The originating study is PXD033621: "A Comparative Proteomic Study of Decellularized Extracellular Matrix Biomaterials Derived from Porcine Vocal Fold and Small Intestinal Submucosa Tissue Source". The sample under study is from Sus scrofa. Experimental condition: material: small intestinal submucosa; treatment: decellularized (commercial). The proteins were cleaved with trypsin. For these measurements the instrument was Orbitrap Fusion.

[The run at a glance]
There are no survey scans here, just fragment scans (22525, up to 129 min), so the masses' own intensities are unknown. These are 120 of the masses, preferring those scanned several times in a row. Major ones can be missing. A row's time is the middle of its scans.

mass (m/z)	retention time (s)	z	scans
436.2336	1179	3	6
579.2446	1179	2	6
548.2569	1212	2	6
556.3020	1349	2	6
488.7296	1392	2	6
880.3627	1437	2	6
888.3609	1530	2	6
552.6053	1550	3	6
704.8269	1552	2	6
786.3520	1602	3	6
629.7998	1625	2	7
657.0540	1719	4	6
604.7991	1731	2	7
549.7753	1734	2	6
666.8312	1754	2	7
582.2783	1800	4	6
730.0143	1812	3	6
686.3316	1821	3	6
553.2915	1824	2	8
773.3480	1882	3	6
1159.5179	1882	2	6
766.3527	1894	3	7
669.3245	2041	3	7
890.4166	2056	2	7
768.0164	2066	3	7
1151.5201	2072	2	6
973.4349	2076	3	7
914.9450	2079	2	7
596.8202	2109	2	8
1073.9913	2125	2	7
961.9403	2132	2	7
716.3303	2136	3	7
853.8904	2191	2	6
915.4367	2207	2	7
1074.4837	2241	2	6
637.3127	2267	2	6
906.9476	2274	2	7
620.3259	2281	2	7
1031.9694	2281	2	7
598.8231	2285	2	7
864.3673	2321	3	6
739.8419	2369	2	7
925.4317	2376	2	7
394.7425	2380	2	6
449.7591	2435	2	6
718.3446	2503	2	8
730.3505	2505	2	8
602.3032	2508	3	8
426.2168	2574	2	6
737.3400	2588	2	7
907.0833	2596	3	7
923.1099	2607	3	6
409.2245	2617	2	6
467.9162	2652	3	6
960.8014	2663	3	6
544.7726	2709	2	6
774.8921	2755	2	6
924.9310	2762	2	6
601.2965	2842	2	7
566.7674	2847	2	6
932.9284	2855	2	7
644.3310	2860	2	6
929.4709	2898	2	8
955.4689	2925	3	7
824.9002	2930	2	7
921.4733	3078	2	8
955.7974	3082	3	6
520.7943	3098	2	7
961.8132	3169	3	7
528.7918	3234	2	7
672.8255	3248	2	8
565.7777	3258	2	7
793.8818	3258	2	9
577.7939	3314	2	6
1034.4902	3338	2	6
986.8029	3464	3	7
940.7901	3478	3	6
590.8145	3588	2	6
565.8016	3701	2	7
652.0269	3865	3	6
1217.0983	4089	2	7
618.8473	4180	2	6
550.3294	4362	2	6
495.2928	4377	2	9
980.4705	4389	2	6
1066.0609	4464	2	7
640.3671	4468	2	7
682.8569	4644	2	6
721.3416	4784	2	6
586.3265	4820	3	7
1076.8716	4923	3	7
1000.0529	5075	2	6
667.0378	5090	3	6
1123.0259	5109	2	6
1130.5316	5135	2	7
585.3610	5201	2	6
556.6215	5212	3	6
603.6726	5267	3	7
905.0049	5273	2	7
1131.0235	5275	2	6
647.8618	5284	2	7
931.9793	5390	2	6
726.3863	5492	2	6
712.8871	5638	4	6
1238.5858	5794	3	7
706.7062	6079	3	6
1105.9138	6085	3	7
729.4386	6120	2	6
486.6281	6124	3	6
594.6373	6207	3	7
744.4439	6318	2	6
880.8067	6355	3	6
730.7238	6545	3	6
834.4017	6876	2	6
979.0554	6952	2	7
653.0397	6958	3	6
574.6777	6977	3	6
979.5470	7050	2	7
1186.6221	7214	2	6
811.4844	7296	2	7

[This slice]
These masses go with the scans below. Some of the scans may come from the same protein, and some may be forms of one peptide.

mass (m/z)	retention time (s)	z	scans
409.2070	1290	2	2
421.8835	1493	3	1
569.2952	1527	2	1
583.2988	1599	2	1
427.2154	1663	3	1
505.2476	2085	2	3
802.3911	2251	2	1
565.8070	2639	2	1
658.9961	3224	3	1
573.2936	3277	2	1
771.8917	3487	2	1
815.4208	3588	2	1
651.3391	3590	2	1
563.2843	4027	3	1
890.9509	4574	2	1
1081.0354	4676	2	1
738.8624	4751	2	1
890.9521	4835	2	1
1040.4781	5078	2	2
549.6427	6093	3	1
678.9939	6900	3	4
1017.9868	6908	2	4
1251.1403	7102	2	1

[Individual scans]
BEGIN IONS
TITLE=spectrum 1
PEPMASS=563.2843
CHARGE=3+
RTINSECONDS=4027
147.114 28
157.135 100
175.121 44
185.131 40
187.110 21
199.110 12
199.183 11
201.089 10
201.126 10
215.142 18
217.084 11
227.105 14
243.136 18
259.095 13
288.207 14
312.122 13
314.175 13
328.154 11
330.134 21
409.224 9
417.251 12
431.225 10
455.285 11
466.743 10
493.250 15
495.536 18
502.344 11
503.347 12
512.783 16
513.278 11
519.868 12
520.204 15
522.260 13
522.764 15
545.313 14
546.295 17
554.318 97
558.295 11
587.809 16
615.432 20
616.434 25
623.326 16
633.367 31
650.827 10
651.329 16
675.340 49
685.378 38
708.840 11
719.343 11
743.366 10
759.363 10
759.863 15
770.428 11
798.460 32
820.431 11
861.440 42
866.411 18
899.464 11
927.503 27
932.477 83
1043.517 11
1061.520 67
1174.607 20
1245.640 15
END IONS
Explained peaks:
175.12 y1 +R
417.25 y3 +LE
546.30 y4 +E
675.34 y5 +E
861.44 y6 +K[Carboxymethyl]
431.23 y6^2
932.48 y7 +A
466.74 y7^2
1061.52 y8 +E
1174.61 y9 +L
587.81 y9^2
1245.64 y10 +A
623.33 y10^2
185.13 b2 +AL
314.18 b3 +E
1043.52 y8-H2O
522.26 y8-H2O^2
743.37 y12-H2O^2
157.14 a2
201.09 int(EA)
215.14 int(LE-CO)
243.14 int(LE)
259.10 int(EE)
312.12 int(EEA-H2O)
330.13 int(EEA)
522.76 y8-H2O^2 isotope
Rank 1: ALEEALEAK[Carboxymethyl]EELER (leaning)

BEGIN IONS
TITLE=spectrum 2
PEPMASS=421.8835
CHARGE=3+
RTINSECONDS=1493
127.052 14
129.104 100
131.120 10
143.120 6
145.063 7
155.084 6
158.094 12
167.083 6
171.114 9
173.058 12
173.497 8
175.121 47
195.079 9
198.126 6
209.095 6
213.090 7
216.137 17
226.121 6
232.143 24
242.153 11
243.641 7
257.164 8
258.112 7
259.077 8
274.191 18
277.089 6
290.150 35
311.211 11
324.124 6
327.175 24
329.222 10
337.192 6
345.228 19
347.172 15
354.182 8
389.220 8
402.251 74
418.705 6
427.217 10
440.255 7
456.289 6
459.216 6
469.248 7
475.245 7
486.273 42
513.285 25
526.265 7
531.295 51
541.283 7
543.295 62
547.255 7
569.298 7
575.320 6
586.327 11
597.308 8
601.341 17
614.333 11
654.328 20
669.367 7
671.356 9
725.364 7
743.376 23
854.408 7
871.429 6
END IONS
Explained peaks:
175.12 y1 +R
274.19 y2 +V
345.23 y3 +A
402.25 y4 +G
531.30 y5 +E
216.14 b2 +SK
329.22 b3 +L
586.33 b5 +QE
158.09 y1-NH3
257.16 y2-NH3
513.29 y5-H2O
614.33 y6-CH4SO
743.38 y7-CH4SO
459.22 y8-H2O^2
198.13 b2-H2O
311.21 b3-H2O
440.26 b4-NH3
569.30 b5-NH3
669.37 b6-CH4SO
258.11 int(EGA)
Rank 1: SKLQEM[Oxidation]EGAVR (confident)

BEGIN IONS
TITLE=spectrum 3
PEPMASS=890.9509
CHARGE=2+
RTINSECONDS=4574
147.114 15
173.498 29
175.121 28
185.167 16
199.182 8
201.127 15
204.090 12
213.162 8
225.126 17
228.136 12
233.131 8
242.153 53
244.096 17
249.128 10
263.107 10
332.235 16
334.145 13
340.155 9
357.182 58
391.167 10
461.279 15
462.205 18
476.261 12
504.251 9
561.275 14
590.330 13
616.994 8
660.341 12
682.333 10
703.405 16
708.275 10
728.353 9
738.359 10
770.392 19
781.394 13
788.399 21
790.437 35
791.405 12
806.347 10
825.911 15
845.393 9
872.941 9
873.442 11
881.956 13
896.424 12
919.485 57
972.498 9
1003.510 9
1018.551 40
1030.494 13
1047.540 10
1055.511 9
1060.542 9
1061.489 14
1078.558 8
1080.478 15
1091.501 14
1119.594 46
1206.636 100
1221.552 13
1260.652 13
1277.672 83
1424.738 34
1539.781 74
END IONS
Explained peaks:
147.11 y1 +K
332.24 y3 +GK
461.28 y4 +E
590.33 y5 +E
703.41 y6 +L
790.44 y7 +S
919.49 y8 +E
1018.55 y9 +V
1119.59 y10 +T
1206.64 y11 +S
1277.67 y12 +A
1424.74 y13 +F
1539.78 y14 +D
770.39 y14^2
242.15 b2 +LQ
357.18 b3 +D
504.25 b4 +F
1260.65 y12-NH3
825.91 y15-NH3^2
225.13 b2-NH3
340.16 b3-NH3
1061.49 b10-NH3
881.96 precursor-H2O^2
201.13 int(TV)
244.10 int(QD)
263.11 int(DF)
334.15 int(DFA)
391.17 int(QDF)
462.21 int(QDFA)
Rank 1: LQDFASTVESLEEGKK (confident)

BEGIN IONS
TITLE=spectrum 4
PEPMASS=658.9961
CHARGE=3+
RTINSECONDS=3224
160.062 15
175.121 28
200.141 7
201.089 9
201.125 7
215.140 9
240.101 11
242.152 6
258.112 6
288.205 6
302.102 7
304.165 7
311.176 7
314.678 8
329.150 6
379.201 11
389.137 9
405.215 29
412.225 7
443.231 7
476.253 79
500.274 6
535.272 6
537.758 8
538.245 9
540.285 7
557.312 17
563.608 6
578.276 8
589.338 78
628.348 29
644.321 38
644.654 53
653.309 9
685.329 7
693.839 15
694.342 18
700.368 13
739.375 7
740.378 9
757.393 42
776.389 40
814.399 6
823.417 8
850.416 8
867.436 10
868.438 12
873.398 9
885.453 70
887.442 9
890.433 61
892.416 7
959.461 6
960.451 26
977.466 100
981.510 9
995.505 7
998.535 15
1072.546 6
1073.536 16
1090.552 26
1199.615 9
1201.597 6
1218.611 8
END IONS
Explained peaks: -
Rank 1: not identified

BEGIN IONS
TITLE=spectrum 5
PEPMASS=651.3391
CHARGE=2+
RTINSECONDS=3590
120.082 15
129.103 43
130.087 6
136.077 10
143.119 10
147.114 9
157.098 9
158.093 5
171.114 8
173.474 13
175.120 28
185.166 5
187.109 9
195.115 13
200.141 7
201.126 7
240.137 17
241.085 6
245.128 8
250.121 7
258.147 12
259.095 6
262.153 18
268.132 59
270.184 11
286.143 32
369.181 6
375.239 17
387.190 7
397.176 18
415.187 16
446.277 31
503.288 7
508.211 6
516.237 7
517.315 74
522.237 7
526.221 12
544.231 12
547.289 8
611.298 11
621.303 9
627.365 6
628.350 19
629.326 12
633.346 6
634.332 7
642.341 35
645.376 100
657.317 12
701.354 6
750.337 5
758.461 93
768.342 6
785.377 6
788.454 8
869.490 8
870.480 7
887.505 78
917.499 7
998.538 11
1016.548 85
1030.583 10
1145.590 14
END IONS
Explained peaks:
175.12 y1 +R
262.15 y2 +S
375.24 y3 +L
446.28 y4 +A
517.32 y5 +A
645.38 y6 +Q
758.46 y7 +L
887.51 y8 +E
1016.55 y9 +E
1145.59 y10 +E
157.10 b1 +[Formyl]-K
286.14 b2 +E
415.19 b3 +E
544.23 b4 +E
657.32 b5 +L
785.38 b6 +Q
158.09 y1-NH3
245.13 y2-NH3
627.37 y6-H2O
628.35 y6-NH3
869.49 y8-H2O
870.48 y8-NH3
998.54 y9-H2O
268.13 b2-H2O
397.18 b3-H2O
526.22 b4-H2O
768.34 b6-NH3
129.10 a1
258.15 a2
387.19 a3
516.24 a4
642.34 precursor-H2O^2
201.13 int(LS)
241.09 int(EE-H2O)
259.10 int(EE)
Rank 1: [Formyl]-KEEELQAALSR (fairly confident)

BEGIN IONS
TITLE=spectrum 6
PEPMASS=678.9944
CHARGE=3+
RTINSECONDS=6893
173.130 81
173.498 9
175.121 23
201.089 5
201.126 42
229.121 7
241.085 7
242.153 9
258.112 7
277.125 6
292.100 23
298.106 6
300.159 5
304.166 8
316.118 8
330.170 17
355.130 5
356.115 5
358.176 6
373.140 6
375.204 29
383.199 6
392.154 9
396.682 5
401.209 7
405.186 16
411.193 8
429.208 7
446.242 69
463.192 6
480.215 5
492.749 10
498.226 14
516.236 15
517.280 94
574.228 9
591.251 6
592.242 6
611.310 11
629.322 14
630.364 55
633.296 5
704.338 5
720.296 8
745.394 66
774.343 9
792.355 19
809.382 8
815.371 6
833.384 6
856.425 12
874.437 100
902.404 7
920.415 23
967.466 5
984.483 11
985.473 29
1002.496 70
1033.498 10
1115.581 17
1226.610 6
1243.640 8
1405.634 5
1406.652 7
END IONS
Explained peaks:
175.12 y1 +R
304.17 y2 +E
375.20 y3 +A
446.24 y4 +A
517.28 y5 +A
630.36 y6 +L
745.39 y7 +D
874.44 y8 +E
1002.50 y9 +Q
1115.58 y10 +L
1243.64 y11 +Q
201.13 b2 +SL
330.17 b3 +E
401.21 b4 +A
516.24 b5 +D
629.32 b6 +L
792.36 b7 +M[Dioxidation]
920.42 b8 +Q
1033.50 b9 +L
1405.63 b12 +QED
358.18 y3-NH3
856.43 y8-H2O
984.48 y9-H2O
985.47 y9-NH3
492.75 y9-H2O^2
1226.61 y11-NH3
809.38 y14-NH3^2
383.20 b4-H2O
498.23 b5-H2O
611.31 b6-H2O
774.34 b7-H2O
902.40 b8-H2O
173.13 a2
201.09 int(EA)
229.12 int(DL)
242.15 int(QL)
258.11 int(QE)
277.13 int(LM[Dioxidation])
292.10 int(M[Dioxidation]Q)
298.11 int(EAD-H2O)
300.16 int(ADL)
316.12 int(EAD)
355.13 int(QED-H2O)
373.14 int(QED)
392.15 int(DLM[Dioxidation])
405.19 int(LM[Dioxidation]Q)
463.19 int(ADLM[Dioxidation])
Rank 1: SLEADLM[Dioxidation]QLQEDLAAAER (fairly confident)

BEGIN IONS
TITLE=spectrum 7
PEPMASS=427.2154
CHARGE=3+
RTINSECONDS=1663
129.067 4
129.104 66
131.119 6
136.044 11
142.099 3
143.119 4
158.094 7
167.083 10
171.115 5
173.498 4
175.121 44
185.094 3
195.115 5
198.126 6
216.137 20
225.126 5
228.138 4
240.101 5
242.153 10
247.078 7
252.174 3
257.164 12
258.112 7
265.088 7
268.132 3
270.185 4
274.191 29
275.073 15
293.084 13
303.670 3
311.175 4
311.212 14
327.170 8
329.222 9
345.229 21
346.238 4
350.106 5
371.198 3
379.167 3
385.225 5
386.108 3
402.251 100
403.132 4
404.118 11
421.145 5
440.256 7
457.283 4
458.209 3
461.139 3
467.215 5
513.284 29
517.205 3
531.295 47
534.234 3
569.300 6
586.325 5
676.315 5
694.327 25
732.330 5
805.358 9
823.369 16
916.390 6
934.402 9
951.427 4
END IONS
Relative to scan 2, this peptide measures about 16.00 Da heavier. The peaks in common include scan 2's b2, b3, b5, y1, y2, y3, y4 and y5.
Explained peaks:
175.12 y1 +R
274.19 y2 +V
345.23 y3 +A
402.25 y4 +G
531.30 y5 +E
694.33 y6 +M[Dioxidation]
823.37 y7 +E
951.43 y8 +Q
216.14 b2 +SK
329.22 b3 +L
457.28 b4 +Q
586.33 b5 +E
158.09 y1-NH3
257.16 y2-NH3
385.23 y4-NH3
513.28 y5-H2O
676.32 y6-H2O
805.36 y7-H2O
934.40 y8-NH3
467.22 y8-H2O^2
198.13 b2-H2O
311.21 b3-H2O
440.26 b4-NH3
569.30 b5-NH3
732.33 b6-NH3
129.07 int(GA)
143.12 int(AV-CO)
171.12 int(AV)
228.14 int(GAV)
240.10 int(QE-H2O)
242.15 int(LQ)
258.11 int(QE)
265.09 int(EM[Dioxidation]-CO)
275.07 int(EM[Dioxidation]-H2O)
293.08 int(EM[Dioxidation])
350.11 int(M[Dioxidation]EG)
371.20 int(LQE)
403.13 int(QEM[Dioxidation]-H2O)
421.15 int(QEM[Dioxidation])
Rank 1: SKLQEM[Dioxidation]EGAVR (fairly confident)

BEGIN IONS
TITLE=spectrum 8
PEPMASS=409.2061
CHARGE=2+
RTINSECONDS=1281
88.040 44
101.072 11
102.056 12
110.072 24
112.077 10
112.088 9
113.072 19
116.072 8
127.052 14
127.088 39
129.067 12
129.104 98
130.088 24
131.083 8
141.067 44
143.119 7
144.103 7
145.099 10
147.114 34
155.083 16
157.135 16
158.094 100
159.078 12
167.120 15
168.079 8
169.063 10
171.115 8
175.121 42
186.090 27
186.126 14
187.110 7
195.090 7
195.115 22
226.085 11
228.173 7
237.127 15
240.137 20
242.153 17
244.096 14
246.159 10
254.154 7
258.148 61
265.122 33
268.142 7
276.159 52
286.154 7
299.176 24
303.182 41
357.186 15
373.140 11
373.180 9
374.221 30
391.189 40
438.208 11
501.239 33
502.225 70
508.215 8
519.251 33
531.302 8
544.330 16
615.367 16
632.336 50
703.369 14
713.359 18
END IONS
Explained peaks:
147.11 y1 +K
276.16 y2 +E
391.19 y3 +D
519.25 y4 +Q
632.34 y5 +L
703.37 y6 +A
186.09 b2 +NA
299.18 b3 +L
129.10 y1-H2O
130.09 y1-NH3
258.15 y2-H2O
373.18 y3-H2O
501.24 y4-H2O
502.23 y4-NH3
168.08 b2-H2O
169.06 b2-NH3
158.09 a2
373.14 int(QDE)
88.04 immonium D
101.07 immonium Q
102.06 immonium E
Rank 1: NALQDEK (confident)

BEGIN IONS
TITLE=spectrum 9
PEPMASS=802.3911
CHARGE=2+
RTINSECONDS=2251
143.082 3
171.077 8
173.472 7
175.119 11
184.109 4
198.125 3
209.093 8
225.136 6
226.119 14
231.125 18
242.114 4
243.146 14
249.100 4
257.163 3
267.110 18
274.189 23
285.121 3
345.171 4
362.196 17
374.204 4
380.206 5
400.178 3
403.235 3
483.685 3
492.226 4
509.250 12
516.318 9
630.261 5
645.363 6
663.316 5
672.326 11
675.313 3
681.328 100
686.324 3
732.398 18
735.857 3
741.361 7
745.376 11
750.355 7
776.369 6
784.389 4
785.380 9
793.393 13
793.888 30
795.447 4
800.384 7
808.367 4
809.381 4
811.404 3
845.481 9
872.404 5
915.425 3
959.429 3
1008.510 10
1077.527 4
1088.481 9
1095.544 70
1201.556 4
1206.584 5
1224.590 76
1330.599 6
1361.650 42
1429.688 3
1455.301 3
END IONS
Explained peaks:
175.12 y1 +R
274.19 y2 +V
403.24 y3 +E
516.32 y4 +L
645.36 y5 +E
732.40 y6 +S
845.48 y7 +I
1008.51 y8 +M[Dioxidation]
1095.54 y9 +S
1224.59 y10 +E
1361.65 y11 +H
681.33 y11^2
745.38 y12^2 +K
243.15 b2 +NK
380.21 b3 +H
509.25 b4 +E
872.40 b7 +SM[Dioxidation]I
959.43 b8 +S
1088.48 b9 +E
1201.56 b10 +L
1330.60 b11 +E
1429.69 b12 +V
257.16 y2-NH3
1077.53 y9-H2O
1206.58 y10-H2O
672.33 y11-H2O^2
225.14 b2-H2O
226.12 b2-NH3
362.20 b3-H2O
492.23 b4-NH3
793.39 precursor-H2O^2
793.89 precursor-NH3^2
249.10 int(HE-H2O)
267.11 int(HE)
Rank 1: NKHESM[Dioxidation]ISELEVR (fairly confident)

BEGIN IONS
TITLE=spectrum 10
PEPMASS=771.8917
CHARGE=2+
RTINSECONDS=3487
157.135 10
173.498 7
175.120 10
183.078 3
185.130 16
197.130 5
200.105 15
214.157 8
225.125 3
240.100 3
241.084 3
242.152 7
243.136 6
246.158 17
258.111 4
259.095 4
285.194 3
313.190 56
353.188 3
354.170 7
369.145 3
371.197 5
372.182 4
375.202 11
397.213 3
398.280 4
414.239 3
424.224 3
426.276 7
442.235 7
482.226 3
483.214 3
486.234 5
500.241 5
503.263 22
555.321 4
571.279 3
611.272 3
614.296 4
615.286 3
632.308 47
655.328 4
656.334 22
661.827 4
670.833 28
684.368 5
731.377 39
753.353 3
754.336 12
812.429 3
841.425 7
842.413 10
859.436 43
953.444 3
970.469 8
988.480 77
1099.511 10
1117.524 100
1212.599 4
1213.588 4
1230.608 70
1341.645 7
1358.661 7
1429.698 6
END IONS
Explained peaks:
175.12 y1 +R
246.16 y2 +A
375.20 y3 +E
503.26 y4 +Q
632.31 y5 +E
731.38 y6 +V
859.44 y7 +Q
988.48 y8 +E
1117.52 y9 +E
1230.61 y10 +L
1358.66 y11 +Q
1429.70 y12 +A
185.13 b2 +IA
313.19 b3 +Q
426.28 b4 +L
555.32 b5 +E
684.37 b6 +E
812.43 b7 +Q
486.23 y4-NH3
614.30 y5-H2O
615.29 y5-NH3
841.43 y7-H2O
842.41 y7-NH3
970.47 y8-H2O
1099.51 y9-H2O
1212.60 y10-H2O
1213.59 y10-NH3
1341.65 y11-NH3
670.83 y11-H2O^2
157.14 a2
285.19 a3
398.28 a4
200.11 int(AQ)
214.16 int(QL-CO)
225.13 int(LE-H2O)
240.10 int(EQ-H2O)
241.08 int(EE-H2O)
242.15 int(QL)
243.14 int(LE)
258.11 int(EQ)
259.10 int(EE)
353.19 int(QLE-H2O)
354.17 int(LEE-H2O)
371.20 int(QLE)
372.18 int(LEE)
442.24 int(AQLE)
500.24 int(QLEE)
Rank 1: IAQLEEQVEQEAR (confident)

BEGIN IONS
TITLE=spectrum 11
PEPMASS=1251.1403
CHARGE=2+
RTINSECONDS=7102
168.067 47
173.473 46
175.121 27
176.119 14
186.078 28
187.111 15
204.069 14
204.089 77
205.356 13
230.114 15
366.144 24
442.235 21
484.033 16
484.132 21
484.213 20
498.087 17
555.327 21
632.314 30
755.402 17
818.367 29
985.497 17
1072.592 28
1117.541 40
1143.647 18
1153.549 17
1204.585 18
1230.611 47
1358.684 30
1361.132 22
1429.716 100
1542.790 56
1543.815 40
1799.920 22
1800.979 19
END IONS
Explained peaks:
175.12 y1 +R
632.31 y5
1117.54 y9
1230.61 y10 +L
1358.68 y11 +Q
1429.72 y12 +A
1542.79 y13 +I
1799.92 y15 +AK[Carboxymethyl]
1072.59 b10
1143.65 b11 +A
442.24 b5-H2O
555.33 b6-H2O
755.40 b8-H2O
Rank 1: STISALEAK[Carboxymethyl]IAQLEEQVEQEAR (tentative)

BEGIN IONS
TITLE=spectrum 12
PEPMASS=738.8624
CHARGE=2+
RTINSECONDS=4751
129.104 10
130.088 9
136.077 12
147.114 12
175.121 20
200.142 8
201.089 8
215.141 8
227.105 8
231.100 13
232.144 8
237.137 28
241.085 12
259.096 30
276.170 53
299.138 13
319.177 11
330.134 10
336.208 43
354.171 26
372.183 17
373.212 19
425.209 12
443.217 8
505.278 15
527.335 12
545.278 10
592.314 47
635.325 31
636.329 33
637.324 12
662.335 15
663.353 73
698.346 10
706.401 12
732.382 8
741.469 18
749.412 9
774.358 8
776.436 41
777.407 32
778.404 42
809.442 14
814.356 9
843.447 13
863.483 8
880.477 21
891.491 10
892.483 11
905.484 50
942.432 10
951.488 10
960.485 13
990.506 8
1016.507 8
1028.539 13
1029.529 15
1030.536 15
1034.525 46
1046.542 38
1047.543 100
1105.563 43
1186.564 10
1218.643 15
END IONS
Explained peaks:
175.12 y1 +R
232.14 y2 +G
319.18 y3 +S
505.28 y5 +SV
592.31 y6 +S
663.35 y7 +A
776.44 y8 +L
905.48 y9 +E
1034.53 y10 +E
1105.56 y11 +A
1218.64 y12 +L
259.10 b2 +EE
372.18 b3 +L
443.22 b4 +A
1016.51 y10-H2O
241.09 b2-H2O
354.17 b3-H2O
425.21 b4-H2O
231.10 a2
330.13 int(AEE)
Rank 1: EELAEELASSVSGR (confident)

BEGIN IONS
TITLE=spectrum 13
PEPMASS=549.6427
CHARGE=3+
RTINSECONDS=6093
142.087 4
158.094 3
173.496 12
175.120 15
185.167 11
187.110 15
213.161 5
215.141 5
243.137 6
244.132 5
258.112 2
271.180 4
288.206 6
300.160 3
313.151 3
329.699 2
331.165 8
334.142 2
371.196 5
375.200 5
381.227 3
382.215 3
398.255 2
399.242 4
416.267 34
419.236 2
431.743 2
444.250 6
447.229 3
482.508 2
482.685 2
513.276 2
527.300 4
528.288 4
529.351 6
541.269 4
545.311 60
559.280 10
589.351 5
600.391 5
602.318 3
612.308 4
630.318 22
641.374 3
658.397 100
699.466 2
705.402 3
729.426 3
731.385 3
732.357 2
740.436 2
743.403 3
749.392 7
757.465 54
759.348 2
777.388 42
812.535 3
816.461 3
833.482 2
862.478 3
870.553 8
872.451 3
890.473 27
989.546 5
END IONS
Explained peaks:
175.12 y1 +R
288.21 y2 +L
416.27 y3 +Q
545.31 y4 +E
658.40 y5 +L
329.70 y5^2
757.47 y6 +V
870.55 y7 +L
331.17 b3 +SGK[Carboxymethyl]
444.25 b4 +L
559.28 b5 +D
630.32 b6 +A
777.39 b7 +F
890.47 b8 +L
989.55 b9 +V
158.09 y1-NH3
271.18 y2-NH3
398.26 y3-H2O
399.24 y3-NH3
527.30 y4-H2O
528.29 y4-NH3
641.37 y5-NH3
740.44 y6-NH3
313.15 b3-H2O
541.27 b5-H2O
612.31 b6-H2O
602.32 a6
749.39 a7
862.48 a8
185.17 int(LV-CO)
213.16 int(LV)
215.14 int(LE-CO)
243.14 int(LE)
244.13 int(GK[Carboxymethyl])
258.11 int(EQ)
300.16 int(LDA)
334.14 int(DAF)
371.20 int(LEQ)
447.23 int(LDAF)
Rank 1: SGK[Carboxymethyl]LDAFLVLEQLR (leaning)

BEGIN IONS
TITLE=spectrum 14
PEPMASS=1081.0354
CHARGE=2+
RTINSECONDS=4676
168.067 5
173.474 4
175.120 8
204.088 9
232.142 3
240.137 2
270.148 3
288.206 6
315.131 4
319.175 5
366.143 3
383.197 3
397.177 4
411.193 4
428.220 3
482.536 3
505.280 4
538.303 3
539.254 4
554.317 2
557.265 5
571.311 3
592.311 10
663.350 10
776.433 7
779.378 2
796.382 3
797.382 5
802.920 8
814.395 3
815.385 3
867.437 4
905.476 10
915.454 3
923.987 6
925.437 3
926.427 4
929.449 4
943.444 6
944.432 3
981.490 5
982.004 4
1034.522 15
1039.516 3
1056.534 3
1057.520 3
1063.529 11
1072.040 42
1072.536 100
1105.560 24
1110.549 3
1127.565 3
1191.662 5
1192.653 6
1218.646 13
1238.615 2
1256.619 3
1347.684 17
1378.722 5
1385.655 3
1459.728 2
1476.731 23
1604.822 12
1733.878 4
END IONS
Against scan 12, this peptide measures about 684.35 Da heavier. Shared peaks include that scan's y5, y6, y7, y8, y9, y10, y11 and y12. Shifted by that mass: scan 12's b2 to 943.44 (b8 here), b3 to 1056.53 (b9 here), b4 to 1127.57 (b10 here).
Explained peaks:
175.12 y1 +R
232.14 y2 +G
319.18 y3 +S
505.28 y5 +SV
592.31 y6 +S
663.35 y7 +A
776.43 y8 +L
905.48 y9 +E
1034.52 y10 +E
1105.56 y11 +A
1218.65 y12 +L
1347.68 y13 +E
1476.73 y14 +E
1604.82 y15 +K
802.92 y15^2
1733.88 y16 +E
867.44 y16^2
923.99 y17^2 +L
981.49 y18^2 +D
315.13 b3 +QAD
428.22 b4 +L
557.27 b5 +E
814.40 b7 +KE
943.44 b8 +E
1056.53 b9 +L
1127.57 b10 +A
1256.62 b11 +E
1385.66 b12 +E
1459.73 y14-NH3
915.45 y17-NH3^2
411.19 b4-NH3
539.25 b5-H2O
796.38 b7-H2O
797.38 b7-NH3
925.44 b8-H2O
926.43 b8-NH3
1039.52 b9-NH3
1110.55 b10-NH3
1238.62 b11-H2O
1072.04 precursor-H2O^2
1072.54 precursor-NH3^2
Rank 1: QADLEKEELAEELASSVSGR (confident)

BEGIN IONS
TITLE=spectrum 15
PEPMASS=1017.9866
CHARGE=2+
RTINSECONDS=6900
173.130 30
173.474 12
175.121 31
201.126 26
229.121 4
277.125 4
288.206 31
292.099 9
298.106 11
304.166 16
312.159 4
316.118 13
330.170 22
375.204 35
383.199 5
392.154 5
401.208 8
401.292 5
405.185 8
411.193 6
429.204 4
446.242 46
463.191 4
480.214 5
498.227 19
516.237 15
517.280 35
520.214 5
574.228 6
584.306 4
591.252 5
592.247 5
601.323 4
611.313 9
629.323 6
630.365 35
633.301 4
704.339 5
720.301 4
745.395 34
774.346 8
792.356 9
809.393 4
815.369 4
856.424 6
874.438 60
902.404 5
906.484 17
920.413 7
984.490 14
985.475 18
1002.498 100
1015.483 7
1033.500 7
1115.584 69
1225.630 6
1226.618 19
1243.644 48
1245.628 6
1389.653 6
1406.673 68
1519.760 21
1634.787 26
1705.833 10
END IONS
The same neutral mass as scan 6, at another charge and at about the same time. Shared peaks include scan 6's y4, y5, y6, y7, y8, y9, y10 and y11.
Explained peaks:
175.12 y1 +R
304.17 y2 +E
375.20 y3 +A
446.24 y4 +A
517.28 y5 +A
630.37 y6 +L
745.40 y7 +D
874.44 y8 +E
1002.50 y9 +Q
1115.58 y10 +L
1243.64 y11 +Q
1406.67 y12 +M[Dioxidation]
1519.76 y13 +L
1634.79 y14 +D
1705.83 y15 +A
201.13 b2 +SL
330.17 b3 +E
401.21 b4 +A
516.24 b5 +D
629.32 b6 +L
792.36 b7 +M[Dioxidation]
920.41 b8 +Q
1033.50 b9 +L
856.42 y8-H2O
984.49 y9-H2O
985.48 y9-NH3
1225.63 y11-H2O
1226.62 y11-NH3
1389.65 y12-NH3
809.39 y14-NH3^2
312.16 b3-H2O
383.20 b4-H2O
498.23 b5-H2O
611.31 b6-H2O
774.35 b7-H2O
902.40 b8-H2O
1015.48 b9-H2O
173.13 a2
601.32 a6
229.12 int(DL)
277.13 int(LM[Dioxidation])
292.10 int(M[Dioxidation]Q)
298.11 int(EAD-H2O)
316.12 int(EAD)
392.15 int(DLM[Dioxidation])
405.19 int(LM[Dioxidation]Q)
429.20 int(LEAD)
463.19 int(ADLM[Dioxidation])
520.21 int(DLM[Dioxidation]Q)
Rank 1: SLEADLM[Dioxidation]QLQEDLAAAER (fairly confident)

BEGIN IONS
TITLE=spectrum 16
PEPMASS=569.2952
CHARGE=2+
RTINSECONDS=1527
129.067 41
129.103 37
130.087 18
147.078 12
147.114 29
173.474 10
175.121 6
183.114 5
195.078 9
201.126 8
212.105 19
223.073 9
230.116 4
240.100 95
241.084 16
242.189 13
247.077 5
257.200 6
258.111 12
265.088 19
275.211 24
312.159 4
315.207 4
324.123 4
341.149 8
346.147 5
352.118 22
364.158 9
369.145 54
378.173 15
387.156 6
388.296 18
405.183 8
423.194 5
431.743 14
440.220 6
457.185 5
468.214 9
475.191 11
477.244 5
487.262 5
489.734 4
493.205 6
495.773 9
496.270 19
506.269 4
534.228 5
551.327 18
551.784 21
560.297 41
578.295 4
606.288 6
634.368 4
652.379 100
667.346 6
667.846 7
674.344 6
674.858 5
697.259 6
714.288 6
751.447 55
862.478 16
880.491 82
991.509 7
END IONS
Explained peaks:
147.11 y1 +K
275.21 y2 +K
388.30 y3 +L
551.33 y4 +M[Dioxidation]
652.38 y5 +T
751.45 y6 +V
880.49 y7 +E
258.11 b2 +EQ
387.16 b3 +E
129.10 y1-H2O
130.09 y1-NH3
257.20 y2-H2O
634.37 y5-H2O
862.48 y7-H2O
431.74 y7-H2O^2
495.77 y8-H2O^2
496.27 y8-NH3^2
240.10 b2-H2O
241.08 b2-NH3
369.15 b3-H2O
468.21 b4-H2O
230.12 a2
560.30 precursor-H2O^2
183.11 int(VT-H2O)
201.13 int(VT)
242.19 int(LK)
247.08 int(TM[Dioxidation]-H2O)
265.09 int(TM[Dioxidation])
346.15 int(VTM[Dioxidation]-H2O)
364.16 int(VTM[Dioxidation])
378.17 int(TM[Dioxidation]L)
477.24 int(VTM[Dioxidation]L)
493.21 int(EVTM[Dioxidation])
506.27 int(TM[Dioxidation]LK)
Rank 1: EQEVTM[Dioxidation]LKK (fairly confident)

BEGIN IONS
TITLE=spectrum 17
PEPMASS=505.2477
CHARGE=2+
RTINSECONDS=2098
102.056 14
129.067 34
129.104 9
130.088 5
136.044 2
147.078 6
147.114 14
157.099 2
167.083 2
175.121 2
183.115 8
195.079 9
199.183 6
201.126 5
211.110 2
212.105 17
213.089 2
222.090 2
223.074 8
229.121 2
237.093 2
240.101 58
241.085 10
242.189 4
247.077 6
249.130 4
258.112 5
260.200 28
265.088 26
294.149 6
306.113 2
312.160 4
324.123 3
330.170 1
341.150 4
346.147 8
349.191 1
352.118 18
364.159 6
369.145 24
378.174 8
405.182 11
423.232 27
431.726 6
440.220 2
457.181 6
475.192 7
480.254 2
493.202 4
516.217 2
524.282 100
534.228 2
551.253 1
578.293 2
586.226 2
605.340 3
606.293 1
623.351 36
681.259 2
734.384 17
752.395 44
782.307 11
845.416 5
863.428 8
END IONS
Compared with scan 16, this peptide measures about 128.10 Da lighter. Shared peaks include that scan's b2 and y1. Moved by the same mass: that scan's y3 to 260.20 (y2 here), y4 to 423.23 (y3 here), y5 to 524.28 (y4 here), y6 to 623.35 (y5 here), y7 to 752.40 (y6 here).
Explained peaks:
147.11 y1 +K
260.20 y2 +L
423.23 y3 +M[Dioxidation]
524.28 y4 +T
623.35 y5 +V
752.40 y6 +E
258.11 b2 +EQ
129.10 y1-H2O
130.09 y1-NH3
242.19 y2-H2O
605.34 y5-H2O
734.38 y6-H2O
863.43 y7-NH3
431.73 y7-H2O^2
240.10 b2-H2O
241.09 b2-NH3
369.15 b3-H2O
102.06 a1
183.12 int(VT-H2O)
201.13 int(VT)
211.11 int(EV-H2O)
229.12 int(EV)
237.09 int(TM[Dioxidation]-CO)
247.08 int(TM[Dioxidation]-H2O)
265.09 int(TM[Dioxidation])
312.16 int(EVT-H2O)
330.17 int(EVT)
346.15 int(VTM[Dioxidation]-H2O)
364.16 int(VTM[Dioxidation])
378.17 int(TM[Dioxidation]L)
493.20 int(EVTM[Dioxidation])
Rank 1: EQEVTM[Dioxidation]LK (fairly confident)

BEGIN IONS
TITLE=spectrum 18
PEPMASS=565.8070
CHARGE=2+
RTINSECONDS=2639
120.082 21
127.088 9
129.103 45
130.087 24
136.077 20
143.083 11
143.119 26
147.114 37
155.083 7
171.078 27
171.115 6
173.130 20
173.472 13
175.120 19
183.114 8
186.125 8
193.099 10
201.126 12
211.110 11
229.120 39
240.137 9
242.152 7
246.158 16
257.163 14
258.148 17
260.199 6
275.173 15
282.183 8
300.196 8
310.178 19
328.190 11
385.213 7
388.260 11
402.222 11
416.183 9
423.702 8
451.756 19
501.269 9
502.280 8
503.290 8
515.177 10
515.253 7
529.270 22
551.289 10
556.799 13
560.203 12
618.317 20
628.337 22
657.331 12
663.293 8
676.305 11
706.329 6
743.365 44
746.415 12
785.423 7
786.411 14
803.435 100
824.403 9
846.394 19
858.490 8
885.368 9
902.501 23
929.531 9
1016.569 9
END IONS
Explained peaks:
147.11 y1 +K
275.17 y2 +Q
388.26 y3 +I
503.29 y4 +D
618.32 y5 +D
746.42 y6 +K
803.44 y7 +G
402.22 y7^2
902.50 y8 +V
451.76 y8^2
502.28 y9^2 +T
229.12 b2 +[Formyl]-VT
328.19 b3 +V
385.21 b4 +G
628.34 b6 +KD
743.37 b7 +D
129.10 y1-H2O
130.09 y1-NH3
257.16 y2-H2O
258.15 y2-NH3
785.42 y7-H2O
786.41 y7-NH3
211.11 b2-H2O
310.18 b3-H2O
201.13 a2
300.20 a3
186.13 int(GK)
242.15 int(IQ)
416.18 int(GKDD)
Rank 1: [Formyl]-VTVGKDDIQK (fairly confident)

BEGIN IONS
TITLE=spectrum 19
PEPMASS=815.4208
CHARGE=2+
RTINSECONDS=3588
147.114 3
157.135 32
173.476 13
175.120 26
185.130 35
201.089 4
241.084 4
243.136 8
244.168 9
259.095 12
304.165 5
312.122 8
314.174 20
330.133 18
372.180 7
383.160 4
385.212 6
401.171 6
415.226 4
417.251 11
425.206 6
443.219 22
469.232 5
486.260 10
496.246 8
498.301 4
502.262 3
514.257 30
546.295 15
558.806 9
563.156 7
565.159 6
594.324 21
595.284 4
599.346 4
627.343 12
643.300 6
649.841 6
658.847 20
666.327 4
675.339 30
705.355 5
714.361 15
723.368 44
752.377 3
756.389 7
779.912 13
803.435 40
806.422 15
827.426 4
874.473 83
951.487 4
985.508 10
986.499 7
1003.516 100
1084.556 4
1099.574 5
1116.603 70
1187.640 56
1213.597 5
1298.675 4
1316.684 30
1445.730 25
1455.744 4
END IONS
Explained peaks:
175.12 y1 +R
304.17 y2 +E
417.25 y3 +L
546.30 y4 +E
675.34 y5 +E
803.44 y6 +K
874.47 y7 +A
1003.52 y8 +E
502.26 y8^2
1116.60 y9 +L
558.81 y9^2
1187.64 y10 +A
594.32 y10^2
1316.68 y11 +E
658.85 y11^2
1445.73 y12 +E
723.37 y12^2
779.91 y13^2 +L
185.13 b2 +AL
314.17 b3 +E
443.22 b4 +E
514.26 b5 +A
627.34 b6 +L
756.39 b7 +E
827.43 b8 +A
1084.56 b10 +KE
1455.74 b13 +ELE
985.51 y8-H2O
986.50 y8-NH3
1099.57 y9-NH3
1298.68 y11-H2O
649.84 y11-H2O^2
714.36 y12-H2O^2
425.21 b4-H2O
496.25 b5-H2O
157.14 a2
415.23 a4
486.26 a5
599.35 a6
806.42 precursor-H2O^2
201.09 int(EA)
241.08 int(EE-H2O)
243.14 int(LE)
259.10 int(EE)
312.12 int(EEA-H2O)
330.13 int(EEA)
372.18 int(LEE)
385.21 int(ALEA)
Rank 1: ALEEALEAKEELER (confident)

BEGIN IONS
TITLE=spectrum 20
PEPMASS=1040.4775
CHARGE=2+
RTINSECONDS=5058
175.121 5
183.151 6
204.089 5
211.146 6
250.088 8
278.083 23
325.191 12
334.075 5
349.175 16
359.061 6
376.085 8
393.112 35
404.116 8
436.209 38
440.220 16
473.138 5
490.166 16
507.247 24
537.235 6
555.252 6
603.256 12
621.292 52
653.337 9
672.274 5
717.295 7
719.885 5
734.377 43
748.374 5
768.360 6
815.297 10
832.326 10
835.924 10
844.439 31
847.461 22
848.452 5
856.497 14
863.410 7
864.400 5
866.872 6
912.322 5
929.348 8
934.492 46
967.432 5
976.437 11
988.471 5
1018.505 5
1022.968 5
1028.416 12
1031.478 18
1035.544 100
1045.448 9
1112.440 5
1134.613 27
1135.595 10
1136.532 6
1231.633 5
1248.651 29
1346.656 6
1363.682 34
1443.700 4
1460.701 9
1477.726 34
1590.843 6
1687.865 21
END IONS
Explained peaks:
349.18 y3 +SDK
436.21 y4 +S
507.25 y5 +A
621.29 y6 +N
734.38 y7 +L
847.46 y8 +L
934.49 y9 +S
1035.54 y10 +T
1134.61 y11 +V
1248.65 y12 +N
1363.68 y13 +D
1477.73 y14 +N
1687.87 y16 +PL
844.44 y16^2
278.08 b2 +NM[Dioxidation]
393.11 b3 +D
490.17 b4 +P
603.26 b5 +L
717.30 b6 +N
832.33 b7 +D
1231.63 y12-NH3
1346.66 y13-NH3
1460.70 y14-NH3
835.92 y16-NH3^2
376.09 b3-NH3
473.14 b4-NH3
815.30 b7-NH3
929.35 b8-NH3
1028.42 b9-NH3
250.09 a2
1031.48 precursor-H2O^2
183.15 int(PL-CO)
211.15 int(PL)
325.19 int(PLN)
440.22 int(DPLN)
653.34 int(PLNDNV)
Rank 1: NM[Dioxidation]DPLNDNVTSLLNASSDK (fairly confident)

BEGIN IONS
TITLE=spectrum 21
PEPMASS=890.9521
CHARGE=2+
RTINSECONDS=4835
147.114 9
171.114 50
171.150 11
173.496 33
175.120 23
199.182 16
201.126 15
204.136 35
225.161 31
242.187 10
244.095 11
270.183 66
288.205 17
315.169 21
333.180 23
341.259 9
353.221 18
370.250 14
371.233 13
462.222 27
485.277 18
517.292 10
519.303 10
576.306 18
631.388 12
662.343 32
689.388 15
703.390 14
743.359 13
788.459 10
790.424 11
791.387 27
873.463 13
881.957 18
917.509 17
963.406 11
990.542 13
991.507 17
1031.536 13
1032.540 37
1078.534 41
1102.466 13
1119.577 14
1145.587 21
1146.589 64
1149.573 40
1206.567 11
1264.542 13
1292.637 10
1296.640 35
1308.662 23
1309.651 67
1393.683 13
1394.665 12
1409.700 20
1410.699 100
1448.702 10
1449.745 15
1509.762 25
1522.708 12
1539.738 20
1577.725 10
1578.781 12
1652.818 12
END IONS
Explained peaks:
147.11 y1 +K
204.14 y2 +G
333.18 y3 +E
462.22 y4 +E
662.34 y6 +SL
791.39 y7 +E
991.51 y9 +TV
1078.53 y10 +S
1149.57 y11 +A
1296.64 y12 +F
1539.74 y14 +QD
1652.82 y15 +L
242.19 b2 +KL
370.25 b3 +Q
485.28 b4 +D
703.39 b6 +FA
790.42 b7 +S
990.54 b9 +TV
1119.58 b10 +E
315.17 y3-H2O
1393.68 y13-H2O
1394.67 y13-NH3
1522.71 y14-NH3
225.16 b2-NH3
353.22 b3-NH3
873.46 b8-H2O
881.96 precursor-H2O^2
Rank 1: KLQDFASTVESLEEGK (confident)

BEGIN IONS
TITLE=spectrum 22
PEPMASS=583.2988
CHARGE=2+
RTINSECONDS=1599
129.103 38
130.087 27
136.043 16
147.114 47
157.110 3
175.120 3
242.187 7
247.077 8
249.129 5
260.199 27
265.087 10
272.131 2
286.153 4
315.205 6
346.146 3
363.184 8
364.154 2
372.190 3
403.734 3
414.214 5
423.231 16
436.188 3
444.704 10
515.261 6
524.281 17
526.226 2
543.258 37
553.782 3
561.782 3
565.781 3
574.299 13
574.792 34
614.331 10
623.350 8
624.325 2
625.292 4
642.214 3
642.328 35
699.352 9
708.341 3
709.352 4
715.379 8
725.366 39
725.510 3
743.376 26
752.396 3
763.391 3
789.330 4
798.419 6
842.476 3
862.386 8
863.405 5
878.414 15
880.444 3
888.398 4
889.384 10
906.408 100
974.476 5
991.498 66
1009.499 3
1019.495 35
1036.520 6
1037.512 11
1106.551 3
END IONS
Against scan 17, this peptide measures about 156.10 Da heavier. Recurring here: scan 17's y1, y2, y3, y4, y5 and y6. Shifted by that mass: scan 17's b2 to 414.21 (b3 here).
Explained peaks:
147.11 y1 +K
260.20 y2 +L
423.23 y3 +M[Dioxidation]
524.28 y4 +T
623.35 y5 +V
752.40 y6 +E
1009.50 y8 +EQ
286.15 b2 +RE
414.21 b3 +Q
543.26 b4 +E
272.13 b4^2
642.33 b5 +V
743.38 b6 +T
372.19 b6^2
906.41 b7 +M[Dioxidation]
1019.50 b8 +L
129.10 y1-H2O
130.09 y1-NH3
242.19 y2-H2O
725.37 b6-H2O
363.18 b6-H2O^2
888.40 b7-H2O
889.38 b7-NH3
444.70 b7-H2O^2
515.26 a4
614.33 a5
715.38 a6
878.41 a7
991.50 a8
574.30 precursor-H2O^2
574.79 precursor-NH3^2
247.08 int(TM[Dioxidation]-H2O)
265.09 int(TM[Dioxidation])
Rank 1: REQEVTM[Dioxidation]LK (fairly confident)

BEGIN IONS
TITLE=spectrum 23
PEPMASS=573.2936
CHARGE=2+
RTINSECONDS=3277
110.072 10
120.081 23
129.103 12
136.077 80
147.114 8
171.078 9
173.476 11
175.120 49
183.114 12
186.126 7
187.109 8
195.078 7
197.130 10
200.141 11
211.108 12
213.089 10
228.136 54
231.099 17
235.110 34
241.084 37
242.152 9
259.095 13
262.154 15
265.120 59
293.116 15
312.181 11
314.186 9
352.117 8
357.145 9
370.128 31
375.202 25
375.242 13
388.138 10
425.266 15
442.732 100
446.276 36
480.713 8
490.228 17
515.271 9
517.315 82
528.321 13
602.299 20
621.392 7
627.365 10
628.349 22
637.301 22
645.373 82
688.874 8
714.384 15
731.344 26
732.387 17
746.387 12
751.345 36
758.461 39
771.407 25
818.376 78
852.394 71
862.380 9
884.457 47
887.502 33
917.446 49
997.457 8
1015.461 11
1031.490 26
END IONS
Relative to scan 5, the neutral mass is about 156.09 Da lighter. The peaks in common include that scan's y1, y2, y3, y4, y5, y6, y7 and y8. Moved by the same mass: that scan's b3 to 259.10 (b2 here), b4 to 388.14 (b3 here).
Explained peaks:
175.12 y1 +R
262.15 y2 +S
375.24 y3 +L
446.28 y4 +A
517.32 y5 +A
645.37 y6 +Q
758.46 y7 +L
887.50 y8 +E
259.10 b2 +EE
388.14 b3 +E
627.37 y6-H2O
628.35 y6-NH3
314.19 y6-H2O^2
241.08 b2-H2O
370.13 b3-H2O
231.10 a2
Rank 1: EEELQAALSR (confident)

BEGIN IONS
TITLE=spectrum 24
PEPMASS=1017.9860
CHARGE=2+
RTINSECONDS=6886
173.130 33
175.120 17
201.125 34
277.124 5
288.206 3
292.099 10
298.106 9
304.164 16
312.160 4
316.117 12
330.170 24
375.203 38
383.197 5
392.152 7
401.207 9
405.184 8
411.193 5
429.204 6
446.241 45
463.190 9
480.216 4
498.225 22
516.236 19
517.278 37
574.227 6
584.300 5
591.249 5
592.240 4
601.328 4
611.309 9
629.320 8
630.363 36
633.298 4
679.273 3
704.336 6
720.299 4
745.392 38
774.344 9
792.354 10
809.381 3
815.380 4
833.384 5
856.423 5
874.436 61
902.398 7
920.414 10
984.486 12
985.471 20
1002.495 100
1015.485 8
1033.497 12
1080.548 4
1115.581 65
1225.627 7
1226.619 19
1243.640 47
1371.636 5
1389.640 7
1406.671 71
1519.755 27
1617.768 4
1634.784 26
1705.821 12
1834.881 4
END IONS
The same precursor as scan 15 and at about the same time. Recurring here: scan 15's y8, y9, y10, y11, y12, y13, y14 and y15.
Explained peaks:
175.12 y1 +R
304.16 y2 +E
375.20 y3 +A
446.24 y4 +A
517.28 y5 +A
630.36 y6 +L
745.39 y7 +D
874.44 y8 +E
1002.50 y9 +Q
1115.58 y10 +L
1243.64 y11 +Q
1406.67 y12 +M[Dioxidation]
1519.76 y13 +L
1634.78 y14 +D
1705.82 y15 +A
1834.88 y16 +E
201.13 b2 +SL
330.17 b3 +E
401.21 b4 +A
516.24 b5 +D
629.32 b6 +L
792.35 b7 +M[Dioxidation]
920.41 b8 +Q
1033.50 b9 +L
856.42 y8-H2O
984.49 y9-H2O
985.47 y9-NH3
1225.63 y11-H2O
1226.62 y11-NH3
1389.64 y12-NH3
1617.77 y14-NH3
809.38 y14-NH3^2
312.16 b3-H2O
383.20 b4-H2O
498.23 b5-H2O
611.31 b6-H2O
774.34 b7-H2O
902.40 b8-H2O
1015.49 b9-H2O
173.13 a2
601.33 a6
277.12 int(LM[Dioxidation])
292.10 int(M[Dioxidation]Q)
298.11 int(EAD-H2O)
316.12 int(EAD)
392.15 int(DLM[Dioxidation])
405.18 int(LM[Dioxidation]Q)
429.20 int(LEAD)
463.19 int(ADLM[Dioxidation])
Rank 1: SLEADLM[Dioxidation]QLQEDLAAAER (fairly confident)

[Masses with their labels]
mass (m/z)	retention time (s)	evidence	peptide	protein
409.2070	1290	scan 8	NALQDEK	Myosin-11 (A0A480PTG0)
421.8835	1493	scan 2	SKLQEM[Oxidation]EGAVR	Myosin-11 (A0A480PTG0)
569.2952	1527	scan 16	EQEVTM[Dioxidation]LKK	Myosin-11 (A0A480PTG0)
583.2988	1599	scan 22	REQEVTM[Dioxidation]LK	Myosin-11 (A0A480PTG0)
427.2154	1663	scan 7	SKLQEM[Dioxidation]EGAVR	Myosin-11 (A0A480PTG0)
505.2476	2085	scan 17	EQEVTM[Dioxidation]LK	Myosin-11 (A0A480PTG0)
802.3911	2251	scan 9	NKHESM[Dioxidation]ISELEVR	Myosin-11 (A0A480PTG0)
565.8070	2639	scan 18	[Formyl]-VTVGKDDIQK	Myosin-11 (A0A480PTG0)
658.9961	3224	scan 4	unlabelled	-
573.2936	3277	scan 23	EEELQAALSR	Myosin-11 (A0A480PTG0)
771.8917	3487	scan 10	IAQLEEQVEQEAR	Myosin-11 (A0A480PTG0)
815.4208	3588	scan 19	ALEEALEAKEELER	Myosin-11 (A0A480PTG0)
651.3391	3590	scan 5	[Formyl]-KEEELQAALSR	Myosin-11 (A0A480PTG0)
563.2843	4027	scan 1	ALEEALEAK[Carboxymethyl]EELER (uncertain)	Myosin-11 (A0A480PTG0), if the peptide is right
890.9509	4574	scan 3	LQDFASTVESLEEGKK	Myosin-11 (A0A480PTG0)
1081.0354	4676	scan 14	QADLEKEELAEELASSVSGR	Myosin-11 (A0A480PTG0)
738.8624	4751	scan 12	EELAEELASSVSGR	Myosin-11 (A0A480PTG0)
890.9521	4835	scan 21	KLQDFASTVESLEEGK	Myosin-11 (A0A480PTG0)
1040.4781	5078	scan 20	NM[Dioxidation]DPLNDNVTSLLNASSDK	Myosin-11 (A0A480PTG0)
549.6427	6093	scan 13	SGK[Carboxymethyl]LDAFLVLEQLR (uncertain)	Myosin-11 (A0A480PTG0), if the peptide is right
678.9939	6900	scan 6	SLEADLM[Dioxidation]QLQEDLAAAER	Myosin-11 (A0A480PTG0)
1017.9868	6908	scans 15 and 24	SLEADLM[Dioxidation]QLQEDLAAAER	Myosin-11 (A0A480PTG0)
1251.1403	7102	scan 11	STISALEAK[Carboxymethyl]IAQLEEQVEQEAR (only a guess)	Myosin-11 (A0A480PTG0), if the peptide is right

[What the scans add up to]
- Scans 2, 3, 5, 6, 7, 8, 9, 10, 12, 14, 15, 16, 17, 18, 19, 20, 21, 22, 23 and 24: 17 peptides of Myosin-11 (A0A480PTG0). These scans cover residues 69-78, 602-620, 1037-1049, 1095-1105, 1179-1188, 1386-1402, 1498-1511, 1691-1708, 1712-1738, 1806-1816 and 1830-1842 of its 1979 residues. Scans 1, 11 and 13 may belong here too.